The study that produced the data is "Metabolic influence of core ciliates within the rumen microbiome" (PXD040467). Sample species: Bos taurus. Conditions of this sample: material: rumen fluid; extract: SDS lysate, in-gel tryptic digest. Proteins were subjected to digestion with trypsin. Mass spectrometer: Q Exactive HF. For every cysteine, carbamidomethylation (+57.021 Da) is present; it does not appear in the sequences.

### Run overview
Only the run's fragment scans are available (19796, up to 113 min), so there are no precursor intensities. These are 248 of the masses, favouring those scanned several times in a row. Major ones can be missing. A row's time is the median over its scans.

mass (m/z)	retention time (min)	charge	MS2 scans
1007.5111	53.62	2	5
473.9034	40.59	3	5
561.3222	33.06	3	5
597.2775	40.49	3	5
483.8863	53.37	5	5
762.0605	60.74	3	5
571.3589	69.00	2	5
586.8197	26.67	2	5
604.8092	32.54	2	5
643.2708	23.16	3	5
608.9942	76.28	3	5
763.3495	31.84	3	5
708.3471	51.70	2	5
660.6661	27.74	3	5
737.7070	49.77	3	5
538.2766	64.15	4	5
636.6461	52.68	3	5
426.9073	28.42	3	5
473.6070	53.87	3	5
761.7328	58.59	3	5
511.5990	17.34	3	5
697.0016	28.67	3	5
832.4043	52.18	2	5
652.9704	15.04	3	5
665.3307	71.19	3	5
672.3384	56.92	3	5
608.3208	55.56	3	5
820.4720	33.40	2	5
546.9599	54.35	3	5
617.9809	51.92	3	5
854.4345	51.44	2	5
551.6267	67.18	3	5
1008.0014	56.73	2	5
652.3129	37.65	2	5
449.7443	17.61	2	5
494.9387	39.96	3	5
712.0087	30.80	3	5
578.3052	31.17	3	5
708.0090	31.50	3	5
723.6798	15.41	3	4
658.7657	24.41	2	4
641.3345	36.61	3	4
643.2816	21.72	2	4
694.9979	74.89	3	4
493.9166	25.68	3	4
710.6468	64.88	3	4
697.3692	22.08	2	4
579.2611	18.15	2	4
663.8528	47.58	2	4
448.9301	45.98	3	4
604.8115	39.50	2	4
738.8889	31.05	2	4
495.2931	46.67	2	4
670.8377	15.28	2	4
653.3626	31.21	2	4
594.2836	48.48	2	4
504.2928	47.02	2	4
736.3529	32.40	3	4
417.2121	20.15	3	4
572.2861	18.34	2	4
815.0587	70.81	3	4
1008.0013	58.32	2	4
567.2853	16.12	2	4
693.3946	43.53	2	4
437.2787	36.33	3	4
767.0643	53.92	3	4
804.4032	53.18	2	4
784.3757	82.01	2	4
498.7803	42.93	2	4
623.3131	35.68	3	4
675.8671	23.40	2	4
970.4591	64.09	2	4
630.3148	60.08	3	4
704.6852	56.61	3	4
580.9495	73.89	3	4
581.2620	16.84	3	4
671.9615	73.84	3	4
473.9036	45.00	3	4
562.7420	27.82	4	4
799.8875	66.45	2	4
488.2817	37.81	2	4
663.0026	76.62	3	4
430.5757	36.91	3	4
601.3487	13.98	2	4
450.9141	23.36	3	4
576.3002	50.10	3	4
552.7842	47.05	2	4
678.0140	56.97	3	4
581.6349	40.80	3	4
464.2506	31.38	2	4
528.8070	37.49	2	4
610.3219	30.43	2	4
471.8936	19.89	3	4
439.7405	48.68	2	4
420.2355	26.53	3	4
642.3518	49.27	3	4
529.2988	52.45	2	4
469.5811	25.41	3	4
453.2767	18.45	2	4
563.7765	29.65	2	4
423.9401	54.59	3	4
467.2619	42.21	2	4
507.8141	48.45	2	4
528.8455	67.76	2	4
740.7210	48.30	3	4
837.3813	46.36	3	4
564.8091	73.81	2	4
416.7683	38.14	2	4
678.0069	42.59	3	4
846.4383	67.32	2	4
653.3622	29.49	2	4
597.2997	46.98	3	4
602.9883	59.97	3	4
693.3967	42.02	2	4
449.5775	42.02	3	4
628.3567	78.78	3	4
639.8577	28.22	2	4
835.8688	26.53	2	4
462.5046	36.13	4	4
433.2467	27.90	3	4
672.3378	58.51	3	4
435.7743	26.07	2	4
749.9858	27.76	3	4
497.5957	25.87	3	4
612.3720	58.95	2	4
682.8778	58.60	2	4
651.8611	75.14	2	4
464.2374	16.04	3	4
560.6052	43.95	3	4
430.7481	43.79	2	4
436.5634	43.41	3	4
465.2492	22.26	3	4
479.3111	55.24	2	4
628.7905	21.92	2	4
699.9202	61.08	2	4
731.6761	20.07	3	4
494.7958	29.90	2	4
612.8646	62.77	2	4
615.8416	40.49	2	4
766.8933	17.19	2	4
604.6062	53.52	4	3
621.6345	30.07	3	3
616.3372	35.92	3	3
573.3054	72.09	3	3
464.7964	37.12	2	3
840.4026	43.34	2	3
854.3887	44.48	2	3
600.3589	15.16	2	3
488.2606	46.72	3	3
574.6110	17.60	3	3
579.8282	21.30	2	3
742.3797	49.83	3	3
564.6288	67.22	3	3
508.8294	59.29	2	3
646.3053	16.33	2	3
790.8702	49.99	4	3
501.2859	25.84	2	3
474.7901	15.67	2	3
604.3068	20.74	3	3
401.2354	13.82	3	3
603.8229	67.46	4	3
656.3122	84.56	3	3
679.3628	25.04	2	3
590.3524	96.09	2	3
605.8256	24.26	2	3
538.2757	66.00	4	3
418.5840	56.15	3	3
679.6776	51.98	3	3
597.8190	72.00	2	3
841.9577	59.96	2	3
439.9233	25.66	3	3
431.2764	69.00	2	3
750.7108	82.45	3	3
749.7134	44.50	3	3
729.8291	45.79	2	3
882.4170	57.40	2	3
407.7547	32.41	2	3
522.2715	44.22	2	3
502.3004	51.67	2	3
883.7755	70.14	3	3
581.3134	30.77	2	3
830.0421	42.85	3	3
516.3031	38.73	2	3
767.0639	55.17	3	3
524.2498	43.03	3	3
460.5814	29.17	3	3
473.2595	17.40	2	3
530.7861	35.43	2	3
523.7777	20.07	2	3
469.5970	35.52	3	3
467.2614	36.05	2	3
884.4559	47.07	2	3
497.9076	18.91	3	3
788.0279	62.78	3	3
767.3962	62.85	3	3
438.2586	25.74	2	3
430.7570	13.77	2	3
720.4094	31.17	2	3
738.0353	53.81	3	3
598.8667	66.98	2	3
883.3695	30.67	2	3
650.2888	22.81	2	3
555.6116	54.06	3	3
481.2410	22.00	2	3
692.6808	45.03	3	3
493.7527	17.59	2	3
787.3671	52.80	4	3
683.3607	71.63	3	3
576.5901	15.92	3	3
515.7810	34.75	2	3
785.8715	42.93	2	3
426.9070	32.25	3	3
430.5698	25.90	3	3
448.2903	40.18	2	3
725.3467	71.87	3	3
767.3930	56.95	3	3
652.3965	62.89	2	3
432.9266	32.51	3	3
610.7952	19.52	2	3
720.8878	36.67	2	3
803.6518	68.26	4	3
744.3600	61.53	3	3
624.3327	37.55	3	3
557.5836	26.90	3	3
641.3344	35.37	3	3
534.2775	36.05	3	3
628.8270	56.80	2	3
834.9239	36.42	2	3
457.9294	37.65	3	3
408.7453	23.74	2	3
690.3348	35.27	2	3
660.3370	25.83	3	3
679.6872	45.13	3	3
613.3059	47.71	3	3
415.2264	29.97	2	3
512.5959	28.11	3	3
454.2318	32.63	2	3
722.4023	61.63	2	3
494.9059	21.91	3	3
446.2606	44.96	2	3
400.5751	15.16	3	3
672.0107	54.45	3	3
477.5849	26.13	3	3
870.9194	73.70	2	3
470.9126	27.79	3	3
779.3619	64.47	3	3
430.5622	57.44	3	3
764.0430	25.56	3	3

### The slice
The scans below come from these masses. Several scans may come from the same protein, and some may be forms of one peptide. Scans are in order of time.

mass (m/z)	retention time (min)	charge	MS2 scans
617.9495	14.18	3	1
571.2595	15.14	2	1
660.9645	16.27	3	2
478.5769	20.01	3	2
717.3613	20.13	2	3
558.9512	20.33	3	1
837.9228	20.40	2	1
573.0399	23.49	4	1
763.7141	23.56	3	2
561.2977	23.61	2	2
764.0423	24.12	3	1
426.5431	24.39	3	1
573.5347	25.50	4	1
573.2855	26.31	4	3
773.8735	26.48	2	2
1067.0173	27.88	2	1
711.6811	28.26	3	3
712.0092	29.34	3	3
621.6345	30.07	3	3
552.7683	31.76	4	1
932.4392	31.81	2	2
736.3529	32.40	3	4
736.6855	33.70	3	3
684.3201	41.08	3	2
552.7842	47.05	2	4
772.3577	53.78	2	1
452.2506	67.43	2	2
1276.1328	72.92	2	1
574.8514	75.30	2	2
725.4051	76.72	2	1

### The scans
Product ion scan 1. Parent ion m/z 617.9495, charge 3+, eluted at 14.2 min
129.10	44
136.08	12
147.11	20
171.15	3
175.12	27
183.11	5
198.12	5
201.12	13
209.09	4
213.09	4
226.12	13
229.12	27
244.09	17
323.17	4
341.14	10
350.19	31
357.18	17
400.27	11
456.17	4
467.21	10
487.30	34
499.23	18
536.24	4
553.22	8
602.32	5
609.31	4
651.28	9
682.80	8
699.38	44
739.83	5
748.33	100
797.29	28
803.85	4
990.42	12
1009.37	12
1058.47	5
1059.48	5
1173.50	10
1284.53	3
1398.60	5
Best candidate: LDQPPQDDEDPDSPKR
Confidence in the match: 0.99
Peak identities:
m/z 748.33: y13++
m/z 699.38: y6
m/z 487.30: y4
m/z 350.19: y6++
m/z 175.12: y1
m/z 229.12: b2
m/z 499.23: y13+++
m/z 244.09: internal DQ
m/z 357.18: b3
m/z 201.12: a2
m/z 226.12: internal QP
m/z 400.27: y3
m/z 1173.50: y10
m/z 341.14: internal DQP
m/z 651.28: y11++
m/z 553.22: internal PPQDD
m/z 1059.48: y9 13C
m/z 1398.60: y12
m/z 198.12: internal QP-CO
m/z 1058.47: y9
m/z 602.32: y5
m/z 213.09: internal DP
m/z 803.85: y14-NH3++
m/z 456.17: internal PQDD
m/z 323.17: internal QPP
m/z 1284.53: y11-NH3

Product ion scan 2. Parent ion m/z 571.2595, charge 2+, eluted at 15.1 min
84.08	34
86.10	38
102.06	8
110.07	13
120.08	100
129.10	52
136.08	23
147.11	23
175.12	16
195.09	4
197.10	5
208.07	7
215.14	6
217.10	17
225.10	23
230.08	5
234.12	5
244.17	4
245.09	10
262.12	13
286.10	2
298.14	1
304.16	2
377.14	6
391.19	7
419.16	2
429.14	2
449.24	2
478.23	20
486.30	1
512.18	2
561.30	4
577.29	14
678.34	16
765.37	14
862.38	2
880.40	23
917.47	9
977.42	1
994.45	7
Best candidate: FNN(deam)STVSSER
Confidence in the match: 0.99
Peak identities:
m/z 120.08: F immonium
m/z 880.40: y8
m/z 478.23: y4
m/z 175.12: y1
m/z 678.34: y6
m/z 577.29: y5
m/z 765.37: y7
m/z 262.12: b2
m/z 245.09: b2-NH3
m/z 102.06: E immonium
m/z 994.45: y9
m/z 391.19: y3
m/z 377.14: b3
m/z 234.12: a2
m/z 230.08: internal NN(deam)
m/z 304.16: y2
m/z 862.38: y8-H2O
m/z 977.42: y9-NH3

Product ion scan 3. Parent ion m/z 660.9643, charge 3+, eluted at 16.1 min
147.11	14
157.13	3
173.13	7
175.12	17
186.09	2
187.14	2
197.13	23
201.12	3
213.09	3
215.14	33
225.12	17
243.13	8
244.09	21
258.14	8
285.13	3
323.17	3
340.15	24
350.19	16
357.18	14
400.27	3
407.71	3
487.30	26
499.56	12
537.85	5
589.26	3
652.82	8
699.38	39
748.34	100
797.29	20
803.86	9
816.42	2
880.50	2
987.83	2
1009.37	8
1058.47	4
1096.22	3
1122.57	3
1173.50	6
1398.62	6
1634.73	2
Compared with scan 1, this peptide measures about 129.04 Da heavier. Recurring here: scan 1's y3, y4, y6, y6++, y9, y10, y12 and y13++.
Best candidate: ELDQPPQDDEDPDSPKR
Confidence in the match: 0.99
Peak identities:
m/z 748.34: y13++
m/z 699.38: y6
m/z 215.14: a2
m/z 487.30: y4
m/z 340.15: b3-H2O
m/z 244.09: internal DQ
m/z 225.12: b2-H2O
m/z 175.12: y1
m/z 350.19: y6++
m/z 357.18: internal LDQ
m/z 803.86: y14-NH3++
m/z 243.13: b2
m/z 1173.50: y10
m/z 1398.62: y12
m/z 1058.47: y9
m/z 323.17: internal QPP
m/z 400.27: y3
m/z 213.09: internal DP
m/z 407.71: y7++

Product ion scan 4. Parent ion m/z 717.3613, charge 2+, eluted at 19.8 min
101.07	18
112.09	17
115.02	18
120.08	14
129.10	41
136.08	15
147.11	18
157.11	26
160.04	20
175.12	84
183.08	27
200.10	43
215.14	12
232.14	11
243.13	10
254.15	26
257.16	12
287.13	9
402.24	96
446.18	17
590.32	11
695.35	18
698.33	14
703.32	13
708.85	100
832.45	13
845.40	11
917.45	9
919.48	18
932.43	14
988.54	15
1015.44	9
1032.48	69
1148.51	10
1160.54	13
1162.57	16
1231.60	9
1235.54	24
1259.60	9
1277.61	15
Best candidate: RCEGTVTLDQVR
Confidence in the match: 0.99
Peak identities:
m/z 708.85: precursor-NH3++
m/z 402.24: y3
m/z 175.12: y1
m/z 1032.48: b9
m/z 157.11: y1-H2O
m/z 101.07: Q immonium
m/z 446.18: b3
m/z 112.09: R-NH3 immonium
m/z 1277.61: y11
m/z 988.54: y9
m/z 1160.54: b10
m/z 703.32: b6
m/z 257.16: y2-NH3
m/z 215.14: internal TL
m/z 1259.60: b11
m/z 917.45: b8
m/z 1015.44: b9-NH3
m/z 1231.60: a11

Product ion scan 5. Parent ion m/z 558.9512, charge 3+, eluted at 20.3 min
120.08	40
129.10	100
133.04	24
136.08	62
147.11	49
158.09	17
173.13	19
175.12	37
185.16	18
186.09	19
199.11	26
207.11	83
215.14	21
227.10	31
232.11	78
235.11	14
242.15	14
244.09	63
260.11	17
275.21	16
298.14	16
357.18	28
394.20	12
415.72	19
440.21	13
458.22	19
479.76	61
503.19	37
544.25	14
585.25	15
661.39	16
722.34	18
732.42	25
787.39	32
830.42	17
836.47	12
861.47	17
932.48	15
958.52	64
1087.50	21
Best candidate: CVNELTPEASEAVKK
Confidence in the match: 0.99
Peak identities:
m/z 129.10: y1-H2O
m/z 232.11: a2
m/z 958.52: y9
m/z 479.76: y9++
m/z 147.11: y1
m/z 503.19: b4
m/z 357.18: internal NEL
m/z 732.42: y7
m/z 133.04: a1
m/z 458.22: internal NELT
m/z 260.11: b2
m/z 861.47: y8
m/z 275.21: y2
m/z 298.14: internal PEA
m/z 661.39: y6
m/z 585.25: internal PEASEA

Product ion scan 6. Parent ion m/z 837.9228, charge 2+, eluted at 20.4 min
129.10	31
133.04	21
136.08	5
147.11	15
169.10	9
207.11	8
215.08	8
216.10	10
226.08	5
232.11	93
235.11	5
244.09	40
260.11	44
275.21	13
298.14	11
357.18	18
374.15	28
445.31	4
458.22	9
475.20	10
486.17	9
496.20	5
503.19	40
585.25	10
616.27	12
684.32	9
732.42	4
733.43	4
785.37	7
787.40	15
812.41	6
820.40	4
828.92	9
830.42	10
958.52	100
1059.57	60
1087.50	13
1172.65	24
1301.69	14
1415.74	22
Same neutral mass as scan 5, at another charge and at about the same time. Shared peaks include scan 5's b2, b4, y1, y2, y7 and y9.
Best candidate: CVNELTPEASEAVKK
Confidence in the match: 0.99
Peak identities:
m/z 958.52: y9
m/z 232.11: a2
m/z 1059.57: y10
m/z 260.11: b2
m/z 503.19: b4
m/z 244.09: internal NE
m/z 129.10: y1-H2O
m/z 374.15: b3
m/z 1172.65: y11
m/z 1415.74: y13
m/z 133.04: a1
m/z 357.18: internal NEL
m/z 147.11: y1
m/z 1301.69: y12
m/z 275.21: y2
m/z 616.27: b5
m/z 298.14: internal PEA
m/z 585.25: internal PEASEA
m/z 475.20: a4
m/z 216.10: internal NE-CO
m/z 458.22: internal NELT
m/z 828.92: precursor-H2O++
m/z 486.17: b4-NH3
m/z 226.08: internal NE-H2O
m/z 732.42: y7
m/z 445.31: y4

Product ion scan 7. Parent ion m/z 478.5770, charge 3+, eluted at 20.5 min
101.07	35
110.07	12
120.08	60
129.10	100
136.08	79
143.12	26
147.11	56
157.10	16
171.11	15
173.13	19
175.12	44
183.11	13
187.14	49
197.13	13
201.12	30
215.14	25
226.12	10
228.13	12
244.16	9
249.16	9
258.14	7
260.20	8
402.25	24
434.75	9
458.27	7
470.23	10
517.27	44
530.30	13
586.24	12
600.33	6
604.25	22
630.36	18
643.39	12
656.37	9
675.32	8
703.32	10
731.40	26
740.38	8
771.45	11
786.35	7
The same neutral mass as scan 4, at another charge. The peaks in common include scan 4's b6, y1 and y3.
Best candidate: RCEGTVTLDQVR
Confidence in the match: 0.99
Peak identities:
m/z 517.27: y4
m/z 175.12: y1
m/z 101.07: Q immonium
m/z 731.40: y6
m/z 402.25: y3
m/z 604.25: b5
m/z 630.36: y5
m/z 586.24: b5-H2O
m/z 703.32: b6
m/z 675.32: a6
m/z 786.35: b7-H2O
m/z 258.14: internal GTV

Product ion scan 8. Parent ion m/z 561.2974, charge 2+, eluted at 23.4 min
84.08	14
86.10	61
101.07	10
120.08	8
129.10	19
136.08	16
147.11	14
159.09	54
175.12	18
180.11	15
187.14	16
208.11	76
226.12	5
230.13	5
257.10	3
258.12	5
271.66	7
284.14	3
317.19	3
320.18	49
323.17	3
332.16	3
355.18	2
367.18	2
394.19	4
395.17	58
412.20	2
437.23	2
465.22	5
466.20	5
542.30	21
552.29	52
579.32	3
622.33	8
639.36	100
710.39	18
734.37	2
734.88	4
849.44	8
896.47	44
Best candidate: QPWAPPQAAR
Confidence in the match: 0.99
Peak identities:
m/z 639.36: y6
m/z 208.11: b2-H2O
m/z 395.17: b3-NH3
m/z 159.09: W immonium
m/z 552.29: precursor-H2O++
m/z 320.18: y6++
m/z 896.47: y8
m/z 542.30: y5
m/z 710.39: y7
m/z 175.12: y1
m/z 101.07: a1
m/z 622.33: y6-NH3
m/z 271.66: y5++
m/z 230.13: internal WA-CO
m/z 258.12: internal WA
m/z 466.20: b4-NH3
m/z 226.12: b2
m/z 465.22: b4-H2O
m/z 394.19: b3-H2O
m/z 317.19: y3
m/z 284.14: internal PW
m/z 323.17: internal PPQ
m/z 355.18: internal PWA
m/z 412.20: b3

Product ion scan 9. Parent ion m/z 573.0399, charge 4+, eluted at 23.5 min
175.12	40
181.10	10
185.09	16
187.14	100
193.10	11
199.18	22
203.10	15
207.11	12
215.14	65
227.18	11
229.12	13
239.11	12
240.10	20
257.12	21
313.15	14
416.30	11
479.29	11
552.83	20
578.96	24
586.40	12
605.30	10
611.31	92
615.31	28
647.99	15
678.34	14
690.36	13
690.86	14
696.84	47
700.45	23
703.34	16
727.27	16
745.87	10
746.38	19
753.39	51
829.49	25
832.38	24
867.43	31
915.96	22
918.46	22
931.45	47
Best candidate: TTQQPPEQCDFKENGLLKR
Confidence in the match: 0.99
Peak identities:
m/z 175.12: y1
m/z 867.43: y14++
m/z 829.49: y7
m/z 700.45: y6
m/z 915.96: y15++
m/z 552.83: y9++
m/z 727.27: internal PPEQCD
m/z 185.09: b2-H2O
m/z 203.10: b2
m/z 313.15: b3-H2O
m/z 690.86: y11++ 13C
m/z 690.36: y11++
m/z 586.40: y5
m/z 416.30: y3
m/z 479.29: y8++
m/z 745.87: y12-NH3++

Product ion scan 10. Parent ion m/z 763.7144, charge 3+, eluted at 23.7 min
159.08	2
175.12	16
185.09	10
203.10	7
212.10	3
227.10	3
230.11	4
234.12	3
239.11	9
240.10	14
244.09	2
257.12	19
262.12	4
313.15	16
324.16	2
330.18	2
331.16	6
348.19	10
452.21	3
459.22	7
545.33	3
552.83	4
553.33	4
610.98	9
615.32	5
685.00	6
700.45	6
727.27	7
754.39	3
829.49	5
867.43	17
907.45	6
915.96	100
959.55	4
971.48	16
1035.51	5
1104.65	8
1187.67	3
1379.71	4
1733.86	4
Same neutral mass as scan 9, at another charge and at about the same time. The peaks in common include that scan's b2, y1, y6, y7, y9++, y14++ and y15++.
Best candidate: TTQQPPEQCDFKENGLLKR
Confidence in the match: 0.99
Peak identities:
m/z 915.96: y15++
m/z 257.12: internal QQ
m/z 867.43: y14++
m/z 313.15: b3-H2O
m/z 175.12: y1
m/z 971.48: y16-NH3++
m/z 185.09: b2-H2O
m/z 1104.65: y9
m/z 203.10: b2
m/z 727.27: internal PPEQCD
m/z 459.22: b4
m/z 907.45: y15-NH3++
m/z 331.16: b3
m/z 700.45: y6
m/z 1035.51: y17-NH3++
m/z 829.49: y7
m/z 1379.71: y11
m/z 1733.86: y14
m/z 230.11: internal TQ
m/z 553.33: y9++ 13C
m/z 552.83: y9++
m/z 227.10: internal PE
m/z 212.10: internal TQ-H2O
m/z 452.21: internal QPPE
m/z 754.39: y12++
m/z 324.16: internal PPE
m/z 244.09: internal EN

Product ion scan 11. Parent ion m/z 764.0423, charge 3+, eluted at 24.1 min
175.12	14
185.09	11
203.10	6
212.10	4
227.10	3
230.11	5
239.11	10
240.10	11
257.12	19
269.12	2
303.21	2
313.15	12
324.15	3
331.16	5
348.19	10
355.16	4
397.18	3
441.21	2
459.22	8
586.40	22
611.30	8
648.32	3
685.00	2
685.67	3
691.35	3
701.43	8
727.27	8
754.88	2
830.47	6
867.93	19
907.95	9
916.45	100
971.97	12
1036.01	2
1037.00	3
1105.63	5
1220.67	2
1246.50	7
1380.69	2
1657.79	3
Against scan 9, the neutral mass is about 0.97 Da heavier. The peaks in common include that scan's b2, y1 and y5. Moved by the same mass, divided by the ion's charge: that scan's y6 to 701.43, y7 to 830.47, y14++ to 867.93, y15++ to 916.45.
Best candidate: TTQQPPEQCDFKEN(deam)GLLKR
Confidence in the match: 0.99
Peak identities:
m/z 916.45: y15++
m/z 586.40: y5
m/z 867.93: y14++
m/z 257.12: internal QQ
m/z 175.12: y1
m/z 971.97: y16-NH3++
m/z 313.15: b3-H2O
m/z 185.09: b2-H2O
m/z 907.95: y15-NH3++
m/z 727.27: internal PPEQCD
m/z 701.43: y6
m/z 459.22: b4
m/z 830.47: y7
m/z 203.10: b2
m/z 331.16: b3
m/z 1105.63: y9
m/z 230.11: internal TQ
m/z 212.10: internal TQ-H2O
m/z 355.16: internal PEQ
m/z 324.15: internal PPE
m/z 227.10: internal PE
m/z 441.21: b4-H2O
m/z 1036.01: y17-NH3++
m/z 1380.69: y11
m/z 754.88: y12++
m/z 1220.67: y10
m/z 303.21: y2

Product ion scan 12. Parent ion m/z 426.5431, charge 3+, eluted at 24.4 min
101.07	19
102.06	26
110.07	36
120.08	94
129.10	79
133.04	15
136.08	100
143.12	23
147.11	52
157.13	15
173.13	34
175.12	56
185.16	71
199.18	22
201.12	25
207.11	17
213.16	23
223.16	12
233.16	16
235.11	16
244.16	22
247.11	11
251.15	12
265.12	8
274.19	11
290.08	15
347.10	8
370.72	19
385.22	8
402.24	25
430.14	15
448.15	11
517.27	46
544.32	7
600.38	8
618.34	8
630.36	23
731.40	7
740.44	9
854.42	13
Relative to scan 4, the neutral mass is about 156.10 Da lighter. Shared peaks include that scan's y1 and y3. Shifted by that mass: scan 4's b3 to 290.08 (b2 here).
Best candidate: CEGTVTLDQVR
Confidence in the match: 0.99
Peak identities:
m/z 175.12: y1
m/z 517.27: y4
m/z 102.06: E immonium
m/z 402.24: y3
m/z 630.36: y5
m/z 101.07: Q immonium
m/z 133.04: a1
m/z 290.08: b2
m/z 430.14: b4-H2O
m/z 448.15: b4
m/z 274.19: y2
m/z 347.10: b3
m/z 385.22: y3-NH3
m/z 731.40: y6

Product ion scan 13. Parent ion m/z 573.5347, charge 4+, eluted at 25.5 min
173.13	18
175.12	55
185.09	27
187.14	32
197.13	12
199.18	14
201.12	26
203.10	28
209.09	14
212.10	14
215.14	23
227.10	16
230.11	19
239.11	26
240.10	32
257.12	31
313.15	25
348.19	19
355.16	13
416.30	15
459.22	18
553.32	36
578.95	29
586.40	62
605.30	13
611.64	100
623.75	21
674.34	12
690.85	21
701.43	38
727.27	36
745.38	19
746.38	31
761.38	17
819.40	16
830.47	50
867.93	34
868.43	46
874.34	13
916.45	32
Best candidate: TTQQPPEQCDFKEN(deam)GLLKR via the M+1 peak
Confidence in the match: 0.80
Peak identities:
m/z 586.40: y5
m/z 175.12: y1
m/z 830.47: y7
m/z 868.43: y14++ 13C
m/z 701.43: y6
m/z 727.27: internal PPEQCD
m/z 553.32: y9++
m/z 867.93: y14++
m/z 916.45: y15++
m/z 257.12: internal QQ
m/z 578.95: y14+++
m/z 203.10: b2
m/z 185.09: b2-H2O
m/z 313.15: b3-H2O
m/z 690.85: y11++
m/z 230.11: internal TQ
m/z 459.22: b4
m/z 819.40: y13++
m/z 227.10: internal PE
m/z 416.30: y3
m/z 209.09: internal PE-H2O
m/z 212.10: internal TQ-H2O
m/z 355.16: internal PEQ

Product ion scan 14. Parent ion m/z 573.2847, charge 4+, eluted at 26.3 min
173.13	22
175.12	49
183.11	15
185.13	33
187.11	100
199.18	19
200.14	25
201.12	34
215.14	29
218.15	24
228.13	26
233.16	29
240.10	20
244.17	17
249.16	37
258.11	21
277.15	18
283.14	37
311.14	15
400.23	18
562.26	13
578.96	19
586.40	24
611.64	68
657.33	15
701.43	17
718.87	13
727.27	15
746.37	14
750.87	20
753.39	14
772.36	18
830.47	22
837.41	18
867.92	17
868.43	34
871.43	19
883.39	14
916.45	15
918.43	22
The same neutral mass as scan 11, at another charge, but 2 min later. Shared peaks include scan 11's y1, y5, y6, y7, y14++ and y15++.
Best candidate: TTQQPPEQCDFKEN(deam)GLLKR
Confidence in the match: 0.90
Peak identities:
m/z 175.12: y1
m/z 868.43: y14++ 13C
m/z 200.14: y3-NH3++
m/z 586.40: y5
m/z 830.47: y7
m/z 578.96: y14+++
m/z 701.43: y6
m/z 867.92: y14++
m/z 916.45: y15++
m/z 727.27: internal PPEQCD
m/z 746.37: y12-NH3++

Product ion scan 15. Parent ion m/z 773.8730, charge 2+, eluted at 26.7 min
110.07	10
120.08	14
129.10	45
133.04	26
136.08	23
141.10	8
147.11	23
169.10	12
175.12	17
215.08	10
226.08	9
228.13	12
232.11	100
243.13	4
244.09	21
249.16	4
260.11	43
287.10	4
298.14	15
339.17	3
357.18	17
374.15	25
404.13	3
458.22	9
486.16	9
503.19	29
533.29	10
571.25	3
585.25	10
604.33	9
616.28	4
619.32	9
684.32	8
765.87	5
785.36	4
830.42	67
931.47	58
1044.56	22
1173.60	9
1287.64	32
Against scan 6, the neutral mass is about 128.10 Da lighter. Recurring here: that scan's b2, b3, b4, b5 and y1. Shifted by that mass: scan 6's y7 to 604.33 (y6 here), y9 to 830.42 (y8 here), y10 to 931.47 (y9 here), y11 to 1044.56 (y10 here), y12 to 1173.60 (y11 here).
Best candidate: CVNELTPEASEAVK
Confidence in the match: 0.99
Peak identities:
m/z 232.11: a2
m/z 830.42: y8
m/z 931.47: y9
m/z 129.10: y1-H2O
m/z 260.11: b2
m/z 1287.64: y12
m/z 503.19: b4
m/z 133.04: a1
m/z 374.15: b3
m/z 147.11: y1
m/z 1044.56: y10
m/z 244.09: internal NE
m/z 357.18: internal NEL
m/z 298.14: internal PEA
m/z 585.25: internal PEASEA
m/z 533.29: y5
m/z 486.16: b4-NH3
m/z 604.33: y6
m/z 226.08: internal NE-H2O
m/z 458.22: internal NELT
m/z 1173.60: y11
m/z 243.13: internal EL
m/z 616.28: b5
m/z 339.17: internal NEL-H2O

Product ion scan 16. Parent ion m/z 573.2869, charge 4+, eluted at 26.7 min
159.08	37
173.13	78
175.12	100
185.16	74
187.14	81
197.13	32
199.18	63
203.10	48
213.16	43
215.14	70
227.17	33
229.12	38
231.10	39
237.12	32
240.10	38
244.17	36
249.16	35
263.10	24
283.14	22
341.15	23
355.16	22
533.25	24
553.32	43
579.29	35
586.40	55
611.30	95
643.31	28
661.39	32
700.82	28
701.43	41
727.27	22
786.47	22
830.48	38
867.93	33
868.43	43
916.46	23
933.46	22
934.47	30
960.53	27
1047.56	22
The same precursor as scan 14 and at about the same time. The peaks in common include scan 14's y1, y5, y6, y7, y14++ and y15++.
Best candidate: TTQQPPEQCDFKEN(deam)GLLKR
Confidence in the match: 0.90
Peak identities:
m/z 175.12: y1
m/z 611.30: y15+++
m/z 586.40: y5
m/z 203.10: b2
m/z 553.32: y9++
m/z 868.43: y14++ 13C
m/z 701.43: y6
m/z 830.48: y7
m/z 867.93: y14++
m/z 916.46: y15++
m/z 727.27: internal PPEQCD
m/z 355.16: internal PEQ

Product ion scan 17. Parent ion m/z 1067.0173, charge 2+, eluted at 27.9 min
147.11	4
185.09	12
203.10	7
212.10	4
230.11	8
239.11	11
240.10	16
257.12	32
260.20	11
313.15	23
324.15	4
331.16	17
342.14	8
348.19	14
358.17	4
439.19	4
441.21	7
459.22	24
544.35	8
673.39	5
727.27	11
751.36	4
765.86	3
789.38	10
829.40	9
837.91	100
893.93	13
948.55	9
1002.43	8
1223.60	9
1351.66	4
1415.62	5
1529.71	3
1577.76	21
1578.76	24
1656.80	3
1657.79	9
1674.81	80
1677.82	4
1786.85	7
Compared with scan 10, the neutral mass is about 156.10 Da lighter. The peaks in common include that scan's b2, b3 and b4. Shifted by that mass: that scan's y6 to 544.35 (y5 here), y7 to 673.39 (y6 here), y9 to 948.55 (y8 here), y11 to 1223.60 (y10 here), y14 to 1577.76 (y13 here).
Best candidate: TTQQPPEQCDFKENGLLK
Confidence in the match: 0.99
Peak identities:
m/z 837.91: y14++
m/z 1674.81: y14
m/z 257.12: internal QQ
m/z 459.22: b4
m/z 1578.76: y13 13C
m/z 313.15: b3-H2O
m/z 1577.76: y13
m/z 331.16: b3
m/z 185.09: b2-H2O
m/z 260.20: y2
m/z 727.27: internal PPEQCD
m/z 789.38: y13++
m/z 829.40: y14-NH3++
m/z 1223.60: y10
m/z 1657.79: y14-NH3
m/z 948.55: y8
m/z 230.11: internal TQ
m/z 544.35: y5
m/z 203.10: b2
m/z 441.21: b4-H2O
m/z 673.39: y6
m/z 212.10: internal TQ-H2O
m/z 1351.66: y11
m/z 324.15: internal PPE
m/z 147.11: y1
m/z 358.17: internal TQQ
m/z 1656.80: y14-H2O

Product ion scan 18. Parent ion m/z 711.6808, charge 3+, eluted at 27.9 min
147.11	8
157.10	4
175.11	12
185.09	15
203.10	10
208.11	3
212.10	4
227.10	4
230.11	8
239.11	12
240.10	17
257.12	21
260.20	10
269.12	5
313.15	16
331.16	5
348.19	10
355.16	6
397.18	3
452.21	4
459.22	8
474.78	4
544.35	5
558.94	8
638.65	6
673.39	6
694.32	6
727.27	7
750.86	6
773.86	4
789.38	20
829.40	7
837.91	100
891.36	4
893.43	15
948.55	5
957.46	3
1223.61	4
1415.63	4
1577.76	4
Same neutral mass as scan 17, at another charge and at about the same time. Recurring here: that scan's y2, y5, y6, y8, y10, y13, y13++ and y14++.
Best candidate: TTQQPPEQCDFKENGLLK
Confidence in the match: 0.99
Peak identities:
m/z 837.91: y14++
m/z 257.12: internal QQ
m/z 789.38: y13++
m/z 313.15: b3-H2O
m/z 893.43: y15-NH3++
m/z 185.09: b2-H2O
m/z 175.11: a2
m/z 260.20: y2
m/z 203.10: b2
m/z 459.22: b4
m/z 230.11: internal TQ
m/z 147.11: y1
m/z 829.40: y14-NH3++
m/z 727.27: internal PPEQCD
m/z 355.16: internal PEQ
m/z 673.39: y6
m/z 948.55: y8
m/z 331.16: b3
m/z 544.35: y5
m/z 227.10: internal PE
m/z 212.10: internal TQ-H2O
m/z 1223.61: y10
m/z 452.21: internal QPPE
m/z 1577.76: y13
m/z 474.78: y8++
m/z 957.46: y16-NH3++

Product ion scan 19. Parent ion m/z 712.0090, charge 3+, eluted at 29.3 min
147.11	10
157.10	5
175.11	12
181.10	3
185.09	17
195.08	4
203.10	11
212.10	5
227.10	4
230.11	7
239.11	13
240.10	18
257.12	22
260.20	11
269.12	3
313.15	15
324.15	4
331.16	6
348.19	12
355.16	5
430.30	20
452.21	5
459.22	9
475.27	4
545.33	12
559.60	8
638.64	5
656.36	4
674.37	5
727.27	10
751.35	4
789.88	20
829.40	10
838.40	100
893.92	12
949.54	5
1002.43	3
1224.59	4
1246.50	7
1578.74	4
Compared with scan 18, this peptide measures about 0.98 Da heavier. Recurring here: scan 18's b2, b3, b4, y1 and y2. Shifted by that mass, divided by the ion's charge: that scan's y5 to 545.33, y6 to 674.37, y8 to 949.54, y8++ to 475.27, y10 to 1224.59.
Best candidate: TTQQPPEQCDFKEN(deam)GLLK
Confidence in the match: 0.99
Peak identities:
m/z 838.40: y14++
m/z 257.12: internal QQ
m/z 430.30: y4
m/z 789.88: y13++
m/z 185.09: b2-H2O
m/z 313.15: b3-H2O
m/z 175.11: a2
m/z 893.92: y15-NH3++
m/z 545.33: y5
m/z 203.10: b2
m/z 260.20: y2
m/z 829.40: y14-H2O++
m/z 727.27: internal PPEQCD
m/z 147.11: y1
m/z 459.22: b4
m/z 230.11: internal TQ
m/z 331.16: b3
m/z 674.37: y6
m/z 355.16: internal PEQ
m/z 212.10: internal TQ-H2O
m/z 452.21: internal QPPE
m/z 949.54: y8
m/z 324.15: internal PPE
m/z 475.27: y8++
m/z 227.10: internal PE
m/z 1578.74: y13
m/z 1224.59: y10
m/z 656.36: y6-H2O

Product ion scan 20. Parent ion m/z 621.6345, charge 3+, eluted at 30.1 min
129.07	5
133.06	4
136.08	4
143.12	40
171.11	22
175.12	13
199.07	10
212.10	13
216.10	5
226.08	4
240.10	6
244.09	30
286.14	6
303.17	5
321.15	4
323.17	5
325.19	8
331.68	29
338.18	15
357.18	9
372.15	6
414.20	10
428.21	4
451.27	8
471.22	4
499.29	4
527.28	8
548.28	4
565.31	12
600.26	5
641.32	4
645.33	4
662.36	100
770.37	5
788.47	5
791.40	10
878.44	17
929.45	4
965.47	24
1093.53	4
Best candidate: AVDQLNEQSSEPNIYR
Confidence in the match: 0.99
Peak identities:
m/z 662.36: y5
m/z 143.12: a2
m/z 244.09: internal DQ
m/z 331.68: y5++
m/z 965.47: y8
m/z 171.11: b2
m/z 878.44: y7
m/z 338.18: y2
m/z 175.12: y1
m/z 212.10: internal PN
m/z 565.31: y4
m/z 791.40: y6
m/z 414.20: b4
m/z 357.18: internal DQL
m/z 527.28: b5
m/z 325.19: internal PNI
m/z 451.27: y3
m/z 286.14: b3
m/z 372.15: internal NEQ
m/z 323.17: y5-NH3++
m/z 216.10: internal QS
m/z 770.37: b7
m/z 136.08: Y immonium
m/z 321.15: y2-NH3
m/z 645.33: y5-NH3
m/z 1093.53: y9
m/z 641.32: b6
m/z 471.22: internal DQLN
m/z 499.29: a5
m/z 548.28: y4-NH3

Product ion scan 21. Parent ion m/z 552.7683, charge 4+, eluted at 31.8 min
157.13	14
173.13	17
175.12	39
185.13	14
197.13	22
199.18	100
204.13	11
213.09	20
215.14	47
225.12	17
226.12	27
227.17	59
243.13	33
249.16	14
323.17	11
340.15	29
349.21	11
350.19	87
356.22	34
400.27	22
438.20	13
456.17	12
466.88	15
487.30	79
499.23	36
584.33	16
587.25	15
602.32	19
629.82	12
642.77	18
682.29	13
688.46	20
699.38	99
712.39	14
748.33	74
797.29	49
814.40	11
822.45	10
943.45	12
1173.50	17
Best candidate: LLELDQPPQDDEDPDSPKR via the M+1 peak
Confidence in the match: 0.99
Peak identities:
m/z 199.18: a2
m/z 699.38: y6
m/z 350.19: y6++
m/z 487.30: y4
m/z 748.33: y13++
m/z 227.17: b2
m/z 215.14: internal LE-CO
m/z 175.12: y1
m/z 499.23: y13+++
m/z 356.22: b3
m/z 243.13: internal LE
m/z 226.12: internal QP
m/z 400.27: y3
m/z 213.09: internal DP
m/z 602.32: y5
m/z 642.77: y11-NH3++
m/z 225.12: internal LE-H2O
m/z 1173.50: y10
m/z 584.33: b5
m/z 466.88: y12+++
m/z 587.25: y10++
m/z 712.39: b6
m/z 438.20: internal DQPP
m/z 456.17: internal PQDD
m/z 943.45: y8
m/z 323.17: internal QPP
m/z 814.40: y7

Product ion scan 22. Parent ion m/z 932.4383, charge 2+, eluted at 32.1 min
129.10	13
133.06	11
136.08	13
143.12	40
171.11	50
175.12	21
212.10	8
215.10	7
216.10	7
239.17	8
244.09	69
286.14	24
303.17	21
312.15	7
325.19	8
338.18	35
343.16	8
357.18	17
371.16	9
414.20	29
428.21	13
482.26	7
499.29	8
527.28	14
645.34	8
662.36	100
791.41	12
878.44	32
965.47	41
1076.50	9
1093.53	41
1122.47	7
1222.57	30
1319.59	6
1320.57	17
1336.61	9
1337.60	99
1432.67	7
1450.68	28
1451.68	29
Relative to scan 20, this peptide measures about 0.98 Da heavier. The peaks in common include that scan's b5, y1, y2, y5, y6, y7, y8 and y9.
Best candidate: AVDQLN(deam)EQSSEPNIYR
Confidence in the match: 0.99
Peak identities:
m/z 662.36: y5
m/z 1337.60: y11
m/z 244.09: internal DQ
m/z 171.11: b2
m/z 965.47: y8
m/z 1093.53: y9
m/z 143.12: a2
m/z 338.18: y2
m/z 878.44: y7
m/z 1222.57: y10
m/z 1451.68: y12 13C
m/z 414.20: b4
m/z 1450.68: y12
m/z 286.14: b3
m/z 175.12: y1
m/z 1320.57: y11-NH3
m/z 357.18: internal DQL
m/z 527.28: b5
m/z 136.08: Y immonium
m/z 791.41: y6
m/z 1076.50: y9-NH3
m/z 212.10: internal PN
m/z 645.34: y5-NH3
m/z 499.29: a5
m/z 343.16: internal VDQ
m/z 325.19: internal PNI
m/z 216.10: internal QS
m/z 215.10: internal VD
m/z 1432.67: y12-H2O
m/z 1319.59: y11-H2O

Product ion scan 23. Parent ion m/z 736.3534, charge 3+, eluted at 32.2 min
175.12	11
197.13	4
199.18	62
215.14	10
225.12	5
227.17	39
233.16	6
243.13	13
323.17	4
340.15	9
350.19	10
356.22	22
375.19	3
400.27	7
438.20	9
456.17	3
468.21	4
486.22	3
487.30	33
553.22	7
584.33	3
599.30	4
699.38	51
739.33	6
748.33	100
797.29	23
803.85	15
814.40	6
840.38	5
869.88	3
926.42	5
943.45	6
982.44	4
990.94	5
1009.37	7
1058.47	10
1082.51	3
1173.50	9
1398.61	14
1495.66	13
Relative to scan 3, this peptide measures about 226.17 Da heavier. Shared peaks include scan 3's y3, y4, y6, y6++, y9, y10, y12 and y13++.
Best candidate: LLELDQPPQDDEDPDSPKR
Confidence in the match: 0.99
Peak identities:
m/z 748.33: y13++
m/z 199.18: a2
m/z 699.38: y6
m/z 227.17: b2
m/z 487.30: y4
m/z 356.22: b3
m/z 803.85: y14-NH3++
m/z 1398.61: y12
m/z 1495.66: y13
m/z 243.13: internal LE
m/z 175.12: y1
m/z 350.19: y6++
m/z 215.14: internal LE-CO
m/z 1058.47: y9
m/z 1173.50: y10
m/z 438.20: internal DQPP
m/z 553.22: internal PPQDD
m/z 400.27: y3
m/z 943.45: y8
m/z 814.40: y7
m/z 739.33: y13-H2O++
m/z 990.94: y17++
m/z 225.12: internal LE-H2O
m/z 926.42: y16++
m/z 323.17: internal QPP
m/z 982.44: y17-NH3++
m/z 584.33: b5
m/z 486.22: internal ELDQ
m/z 869.88: y15++
m/z 456.17: internal PQDD

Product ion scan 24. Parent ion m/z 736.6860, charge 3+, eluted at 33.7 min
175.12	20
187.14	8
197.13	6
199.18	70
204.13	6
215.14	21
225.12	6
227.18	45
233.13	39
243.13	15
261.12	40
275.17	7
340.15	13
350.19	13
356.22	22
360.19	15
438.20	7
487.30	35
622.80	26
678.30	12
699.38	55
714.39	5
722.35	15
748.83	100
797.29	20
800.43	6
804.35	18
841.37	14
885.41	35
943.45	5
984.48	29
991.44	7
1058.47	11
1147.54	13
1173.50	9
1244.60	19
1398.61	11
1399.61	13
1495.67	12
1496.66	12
Against scan 23, the neutral mass is about 1.00 Da heavier. The peaks in common include scan 23's b3, y1, y4, y6, y6++, y8, y9 and y10. Moved by the same mass, divided by the ion's charge: scan 23's y13 to 1496.66, y13++ to 748.83, y17++ to 991.44.
Best candidate: LLELDQPPQ(deam)DDEDPDSPKR
Confidence in the match: 0.75
Next best: LLELDQPPQDDEDPDSPKR via the M+1 peak - 0.15
The 1 Da shift has two readings: isotope or deamidation.
Peak identities, taking the likeliest candidate:
m/z 748.83: y13++
m/z 199.18: a2
m/z 699.38: y6
m/z 227.18: b2
m/z 487.30: y4
m/z 356.22: b3
m/z 215.14: internal LE-CO
m/z 175.12: y1
m/z 804.35: y14-NH3++
m/z 243.13: internal LE
m/z 350.19: y6++
m/z 1496.66: y13
m/z 1058.47: y9
m/z 1173.50: y10
m/z 438.20: internal DQPP
m/z 991.44: y17++
m/z 225.12: internal LE-H2O
m/z 943.45: y8

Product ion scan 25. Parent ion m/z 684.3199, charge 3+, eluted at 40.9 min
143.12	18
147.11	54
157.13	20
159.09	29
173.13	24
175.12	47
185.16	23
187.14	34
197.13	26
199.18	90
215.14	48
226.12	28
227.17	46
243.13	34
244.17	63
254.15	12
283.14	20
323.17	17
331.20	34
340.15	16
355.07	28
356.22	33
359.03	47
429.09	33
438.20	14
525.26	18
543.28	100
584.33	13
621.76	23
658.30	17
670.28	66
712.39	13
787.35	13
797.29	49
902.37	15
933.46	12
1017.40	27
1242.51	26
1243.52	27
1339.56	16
Against scan 23, the neutral mass is about 156.10 Da lighter. The peaks in common include that scan's b2, b3 and b5. Shifted by that mass: scan 23's y3 to 244.17 (y2 here), y4 to 331.20 (y3 here), y6 to 543.28 (y5 here), y7 to 658.30 (y6 here), y8 to 787.35 (y7 here).
Best candidate: LLELDQPPQDDEDPDSPK
Confidence in the match: 0.99
Peak identities:
m/z 543.28: y5
m/z 199.18: a2
m/z 670.28: y12++
m/z 244.17: y2
m/z 147.11: y1
m/z 215.14: internal LE-CO
m/z 227.17: b2
m/z 331.20: y3
m/z 243.13: internal LE
m/z 356.22: b3
m/z 226.12: internal QP
m/z 1017.40: y9
m/z 1243.52: y11 13C
m/z 1242.51: y11
m/z 621.76: y11++
m/z 525.26: y5-H2O
m/z 323.17: internal QPP
m/z 658.30: y6
m/z 1339.56: y12
m/z 902.37: y8
m/z 438.20: internal DQPP
m/z 712.39: b6
m/z 584.33: b5
m/z 787.35: y7

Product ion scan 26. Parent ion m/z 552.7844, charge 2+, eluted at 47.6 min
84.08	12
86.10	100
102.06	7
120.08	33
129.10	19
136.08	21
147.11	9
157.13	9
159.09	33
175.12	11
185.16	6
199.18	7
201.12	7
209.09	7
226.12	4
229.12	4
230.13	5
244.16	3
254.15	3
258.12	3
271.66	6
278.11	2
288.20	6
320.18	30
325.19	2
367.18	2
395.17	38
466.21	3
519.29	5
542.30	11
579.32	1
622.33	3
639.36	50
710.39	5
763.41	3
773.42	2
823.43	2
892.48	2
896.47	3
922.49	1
Against scan 8, the neutral mass is about 17.03 Da lighter. The peaks in common include that scan's y1, y5, y5++, y6, y6++, y7 and y8. Shifted by that mass: scan 8's b2 to 209.09, b3 to 395.17.
Best candidate: (pyro)-QPWAPPQAAR
Confidence in the match: 0.99
Peak identities:
m/z 639.36: y6
m/z 395.17: b3
m/z 159.09: W immonium
m/z 320.18: y6++
m/z 175.12: y1
m/z 542.30: y5
m/z 209.09: b2
m/z 271.66: y5++
m/z 710.39: y7
m/z 230.13: internal WA-CO
m/z 226.12: internal PQ
m/z 466.21: b4
m/z 258.12: internal WA
m/z 896.47: y8
m/z 622.33: y6-NH3
m/z 367.18: a3

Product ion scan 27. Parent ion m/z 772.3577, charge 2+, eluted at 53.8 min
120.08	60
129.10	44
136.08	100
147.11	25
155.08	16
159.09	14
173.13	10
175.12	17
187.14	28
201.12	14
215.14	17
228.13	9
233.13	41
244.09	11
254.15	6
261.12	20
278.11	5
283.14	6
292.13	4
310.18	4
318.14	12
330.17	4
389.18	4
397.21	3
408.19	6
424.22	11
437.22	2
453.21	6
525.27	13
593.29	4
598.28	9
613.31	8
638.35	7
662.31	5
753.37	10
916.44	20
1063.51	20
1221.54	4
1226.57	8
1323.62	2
Best candidate: unknown

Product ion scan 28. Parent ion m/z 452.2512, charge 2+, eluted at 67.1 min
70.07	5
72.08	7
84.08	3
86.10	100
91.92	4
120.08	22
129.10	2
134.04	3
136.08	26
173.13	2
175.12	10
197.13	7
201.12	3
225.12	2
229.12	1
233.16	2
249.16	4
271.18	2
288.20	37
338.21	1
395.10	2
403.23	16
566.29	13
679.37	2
Best candidate: (pyro)-QLLYDIR
Confidence in the match: 0.50
Next best: (pyro)-QLLYDLR - 0.50
I/L variants: identical fragment masses.
Peak identities, taking the likeliest candidate:
m/z 86.10: L/I immonium
m/z 288.20: y2
m/z 136.08: Y immonium
m/z 403.23: y3
m/z 566.29: y4
m/z 175.12: y1
m/z 197.13: a2
m/z 201.12: internal DI-CO
m/z 679.37: y5
m/z 225.12: b2
m/z 271.18: y2-NH3
m/z 229.12: internal DI
m/z 338.21: b3

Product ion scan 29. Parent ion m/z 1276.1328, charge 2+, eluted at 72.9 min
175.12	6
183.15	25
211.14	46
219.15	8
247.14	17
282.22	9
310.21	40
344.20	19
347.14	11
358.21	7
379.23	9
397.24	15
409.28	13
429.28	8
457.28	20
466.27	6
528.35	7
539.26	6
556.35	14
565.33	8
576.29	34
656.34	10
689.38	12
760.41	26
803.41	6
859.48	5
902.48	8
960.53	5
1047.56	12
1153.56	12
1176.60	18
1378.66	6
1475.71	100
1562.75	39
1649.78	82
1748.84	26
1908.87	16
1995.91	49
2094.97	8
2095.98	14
Best candidate: VFPLVSCVSSPSDESTVALGCLAR
Confidence in the match: 0.99
Peak identities:
m/z 1475.71: y14
m/z 1649.78: y16
m/z 1995.91: y19
m/z 211.14: internal PL
m/z 310.21: internal PLV
m/z 1562.75: y15
m/z 576.29: y5
m/z 1748.84: y17
m/z 760.41: y7
m/z 183.15: internal PL-CO
m/z 457.28: b4
m/z 344.20: b3
m/z 1176.60: y11
m/z 247.14: b2
m/z 1908.87: y18
m/z 397.24: internal PLVS
m/z 556.35: b5
m/z 2095.98: y20 13C
m/z 689.38: y6
m/z 1047.56: y10
m/z 347.14: internal VSC
m/z 656.34: internal PLVSCV
m/z 2094.97: y20
m/z 429.28: a4
m/z 902.48: b8
m/z 219.15: a2
m/z 358.21: internal FPL
m/z 528.35: a5
m/z 175.12: y1
m/z 803.41: b7
m/z 1378.66: y13
m/z 859.48: y8
m/z 960.53: y9

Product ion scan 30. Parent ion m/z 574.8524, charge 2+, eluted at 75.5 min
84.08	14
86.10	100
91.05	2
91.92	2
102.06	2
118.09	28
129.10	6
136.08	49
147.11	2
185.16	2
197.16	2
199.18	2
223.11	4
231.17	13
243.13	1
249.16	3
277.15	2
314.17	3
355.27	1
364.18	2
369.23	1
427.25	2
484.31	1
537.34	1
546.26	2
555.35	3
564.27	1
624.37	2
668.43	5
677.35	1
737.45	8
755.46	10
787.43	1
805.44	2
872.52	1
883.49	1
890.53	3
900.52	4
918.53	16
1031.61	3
Best candidate: KLLEALSYLV
Confidence in the match: 0.99
Peak identities:
m/z 86.10: L/I immonium
m/z 136.08: Y immonium
m/z 118.09: y1
m/z 918.53: b8
m/z 84.08: K-NH3 immonium
m/z 231.17: y2
m/z 755.46: b7
m/z 737.45: b7-H2O
m/z 668.43: b6
m/z 900.52: b8-H2O
m/z 555.35: b5
m/z 249.16: internal YL-CO
m/z 1031.61: b9
m/z 314.17: internal LEA
m/z 890.53: a8
m/z 427.25: internal LLEA
m/z 364.18: internal LSY
m/z 277.15: internal YL
m/z 102.06: E immonium
m/z 355.27: b3
m/z 484.31: b4
m/z 369.23: b7-H2O++
m/z 243.13: internal LE
m/z 537.34: b5-H2O

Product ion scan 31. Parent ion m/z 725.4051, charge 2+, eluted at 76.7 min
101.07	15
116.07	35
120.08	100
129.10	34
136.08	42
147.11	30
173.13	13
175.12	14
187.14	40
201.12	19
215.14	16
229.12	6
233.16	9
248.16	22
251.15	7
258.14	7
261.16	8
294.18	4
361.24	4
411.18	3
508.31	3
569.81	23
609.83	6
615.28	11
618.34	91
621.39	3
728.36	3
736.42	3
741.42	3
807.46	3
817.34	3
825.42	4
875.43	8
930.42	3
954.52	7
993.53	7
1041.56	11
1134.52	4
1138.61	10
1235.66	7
Best candidate: TIPPSFADIFLTK
Confidence in the match: 0.99
Peak identities:
m/z 120.08: F immonium
m/z 618.34: y11++
m/z 187.14: a2
m/z 129.10: y1-H2O
m/z 147.11: y1
m/z 569.81: y10++
m/z 248.16: y2
m/z 201.12: internal DI-CO
m/z 215.14: b2
m/z 1041.56: y9
m/z 615.28: internal PPSFAD
m/z 1138.61: y10
m/z 233.16: internal IF-CO
m/z 261.16: internal IF
m/z 1235.66: y11
m/z 954.52: y8
m/z 229.12: internal DI
m/z 294.18: b3-H2O
m/z 361.24: y3
m/z 508.31: y4
m/z 621.39: y5
m/z 736.42: y6
m/z 807.46: y7

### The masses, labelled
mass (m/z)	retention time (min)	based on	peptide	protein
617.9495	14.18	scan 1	LDQPPQDDEDPDSPKR	CATHL1
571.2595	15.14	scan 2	FNN(deam)STVSSER	Ig mu chain C region (A0A3Q1M032)
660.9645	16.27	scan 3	ELDQPPQDDEDPDSPKR	CATHL1
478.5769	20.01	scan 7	RCEGTVTLDQVR	CATHL1
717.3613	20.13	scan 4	RCEGTVTLDQVR	CATHL1
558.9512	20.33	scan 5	CVNELTPEASEAVKK	SCGB3A2
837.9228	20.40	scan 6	CVNELTPEASEAVKK	SCGB3A2
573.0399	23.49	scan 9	TTQQPPEQCDFKENGLLKR	CATHL1
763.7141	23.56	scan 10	TTQQPPEQCDFKENGLLKR	CATHL1
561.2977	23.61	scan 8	QPWAPPQAAR	CATHL1
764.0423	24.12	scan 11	TTQQPPEQCDFKEN(deam)GLLKR	CATHL1
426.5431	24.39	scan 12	CEGTVTLDQVR	CATHL1
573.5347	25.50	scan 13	TTQQPPEQCDFKEN(deam)GLLKR via the M+1 peak (uncertain)	CATHL1, if the peptide is right
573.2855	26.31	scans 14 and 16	TTQQPPEQCDFKEN(deam)GLLKR	CATHL1
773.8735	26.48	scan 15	CVNELTPEASEAVK	SCGB3A2
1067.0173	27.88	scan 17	TTQQPPEQCDFKENGLLK	CATHL1
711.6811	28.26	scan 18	TTQQPPEQCDFKENGLLK	CATHL1
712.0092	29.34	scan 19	TTQQPPEQCDFKEN(deam)GLLK	CATHL1
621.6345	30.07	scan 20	AVDQLNEQSSEPNIYR	CATHL1
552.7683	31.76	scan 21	LLELDQPPQDDEDPDSPKR via the M+1 peak	CATHL1
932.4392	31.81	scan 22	AVDQLN(deam)EQSSEPNIYR	CATHL1
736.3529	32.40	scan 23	LLELDQPPQDDEDPDSPKR	CATHL1
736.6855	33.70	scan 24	LLELDQPPQ(deam)DDEDPDSPKR (uncertain)	CATHL1
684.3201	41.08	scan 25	LLELDQPPQDDEDPDSPK	CATHL1
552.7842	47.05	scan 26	(pyro)-QPWAPPQAAR	CATHL1
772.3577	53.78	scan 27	not assigned	-
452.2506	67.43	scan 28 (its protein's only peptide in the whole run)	(pyro)-QLLYDIR (I or L uncertain)	TSPAN1 (rests on one peptide)
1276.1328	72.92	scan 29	VFPLVSCVSSPSDESTVALGCLAR	Ig mu chain C region (A0A3Q1M032)
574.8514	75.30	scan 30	KLLEALSYLV	SCGB3A2
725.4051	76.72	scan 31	TIPPSFADIFLTK	Ig mu chain C region (A0A3Q1M032)

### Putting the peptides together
- Scans 1, 3, 4, 7, 8, 9, 10, 11, 12, 14, 16, 17, 18, 19, 20, 21, 22, 23, 24, 25 and 26: 10 peptides of Cathelicidin-1 (CATHL1, P22226). These scans cover residues 41-75, 88-117 and 135-144 of its 155 residues. Scan 13 may belong here too.
- Scans 2, 29 and 31: 3 peptides of Ig mu chain C region (A0A3Q1M032). These scans cover residues 53-76, 89-98 and 277-289 of its 503 residues.
- Scans 5, 6, 15 and 30: 3 peptides of Secretoglobin family 3A member 2 (SCGB3A2, G3X6E5). These scans cover residues 63-86 of its 86 residues.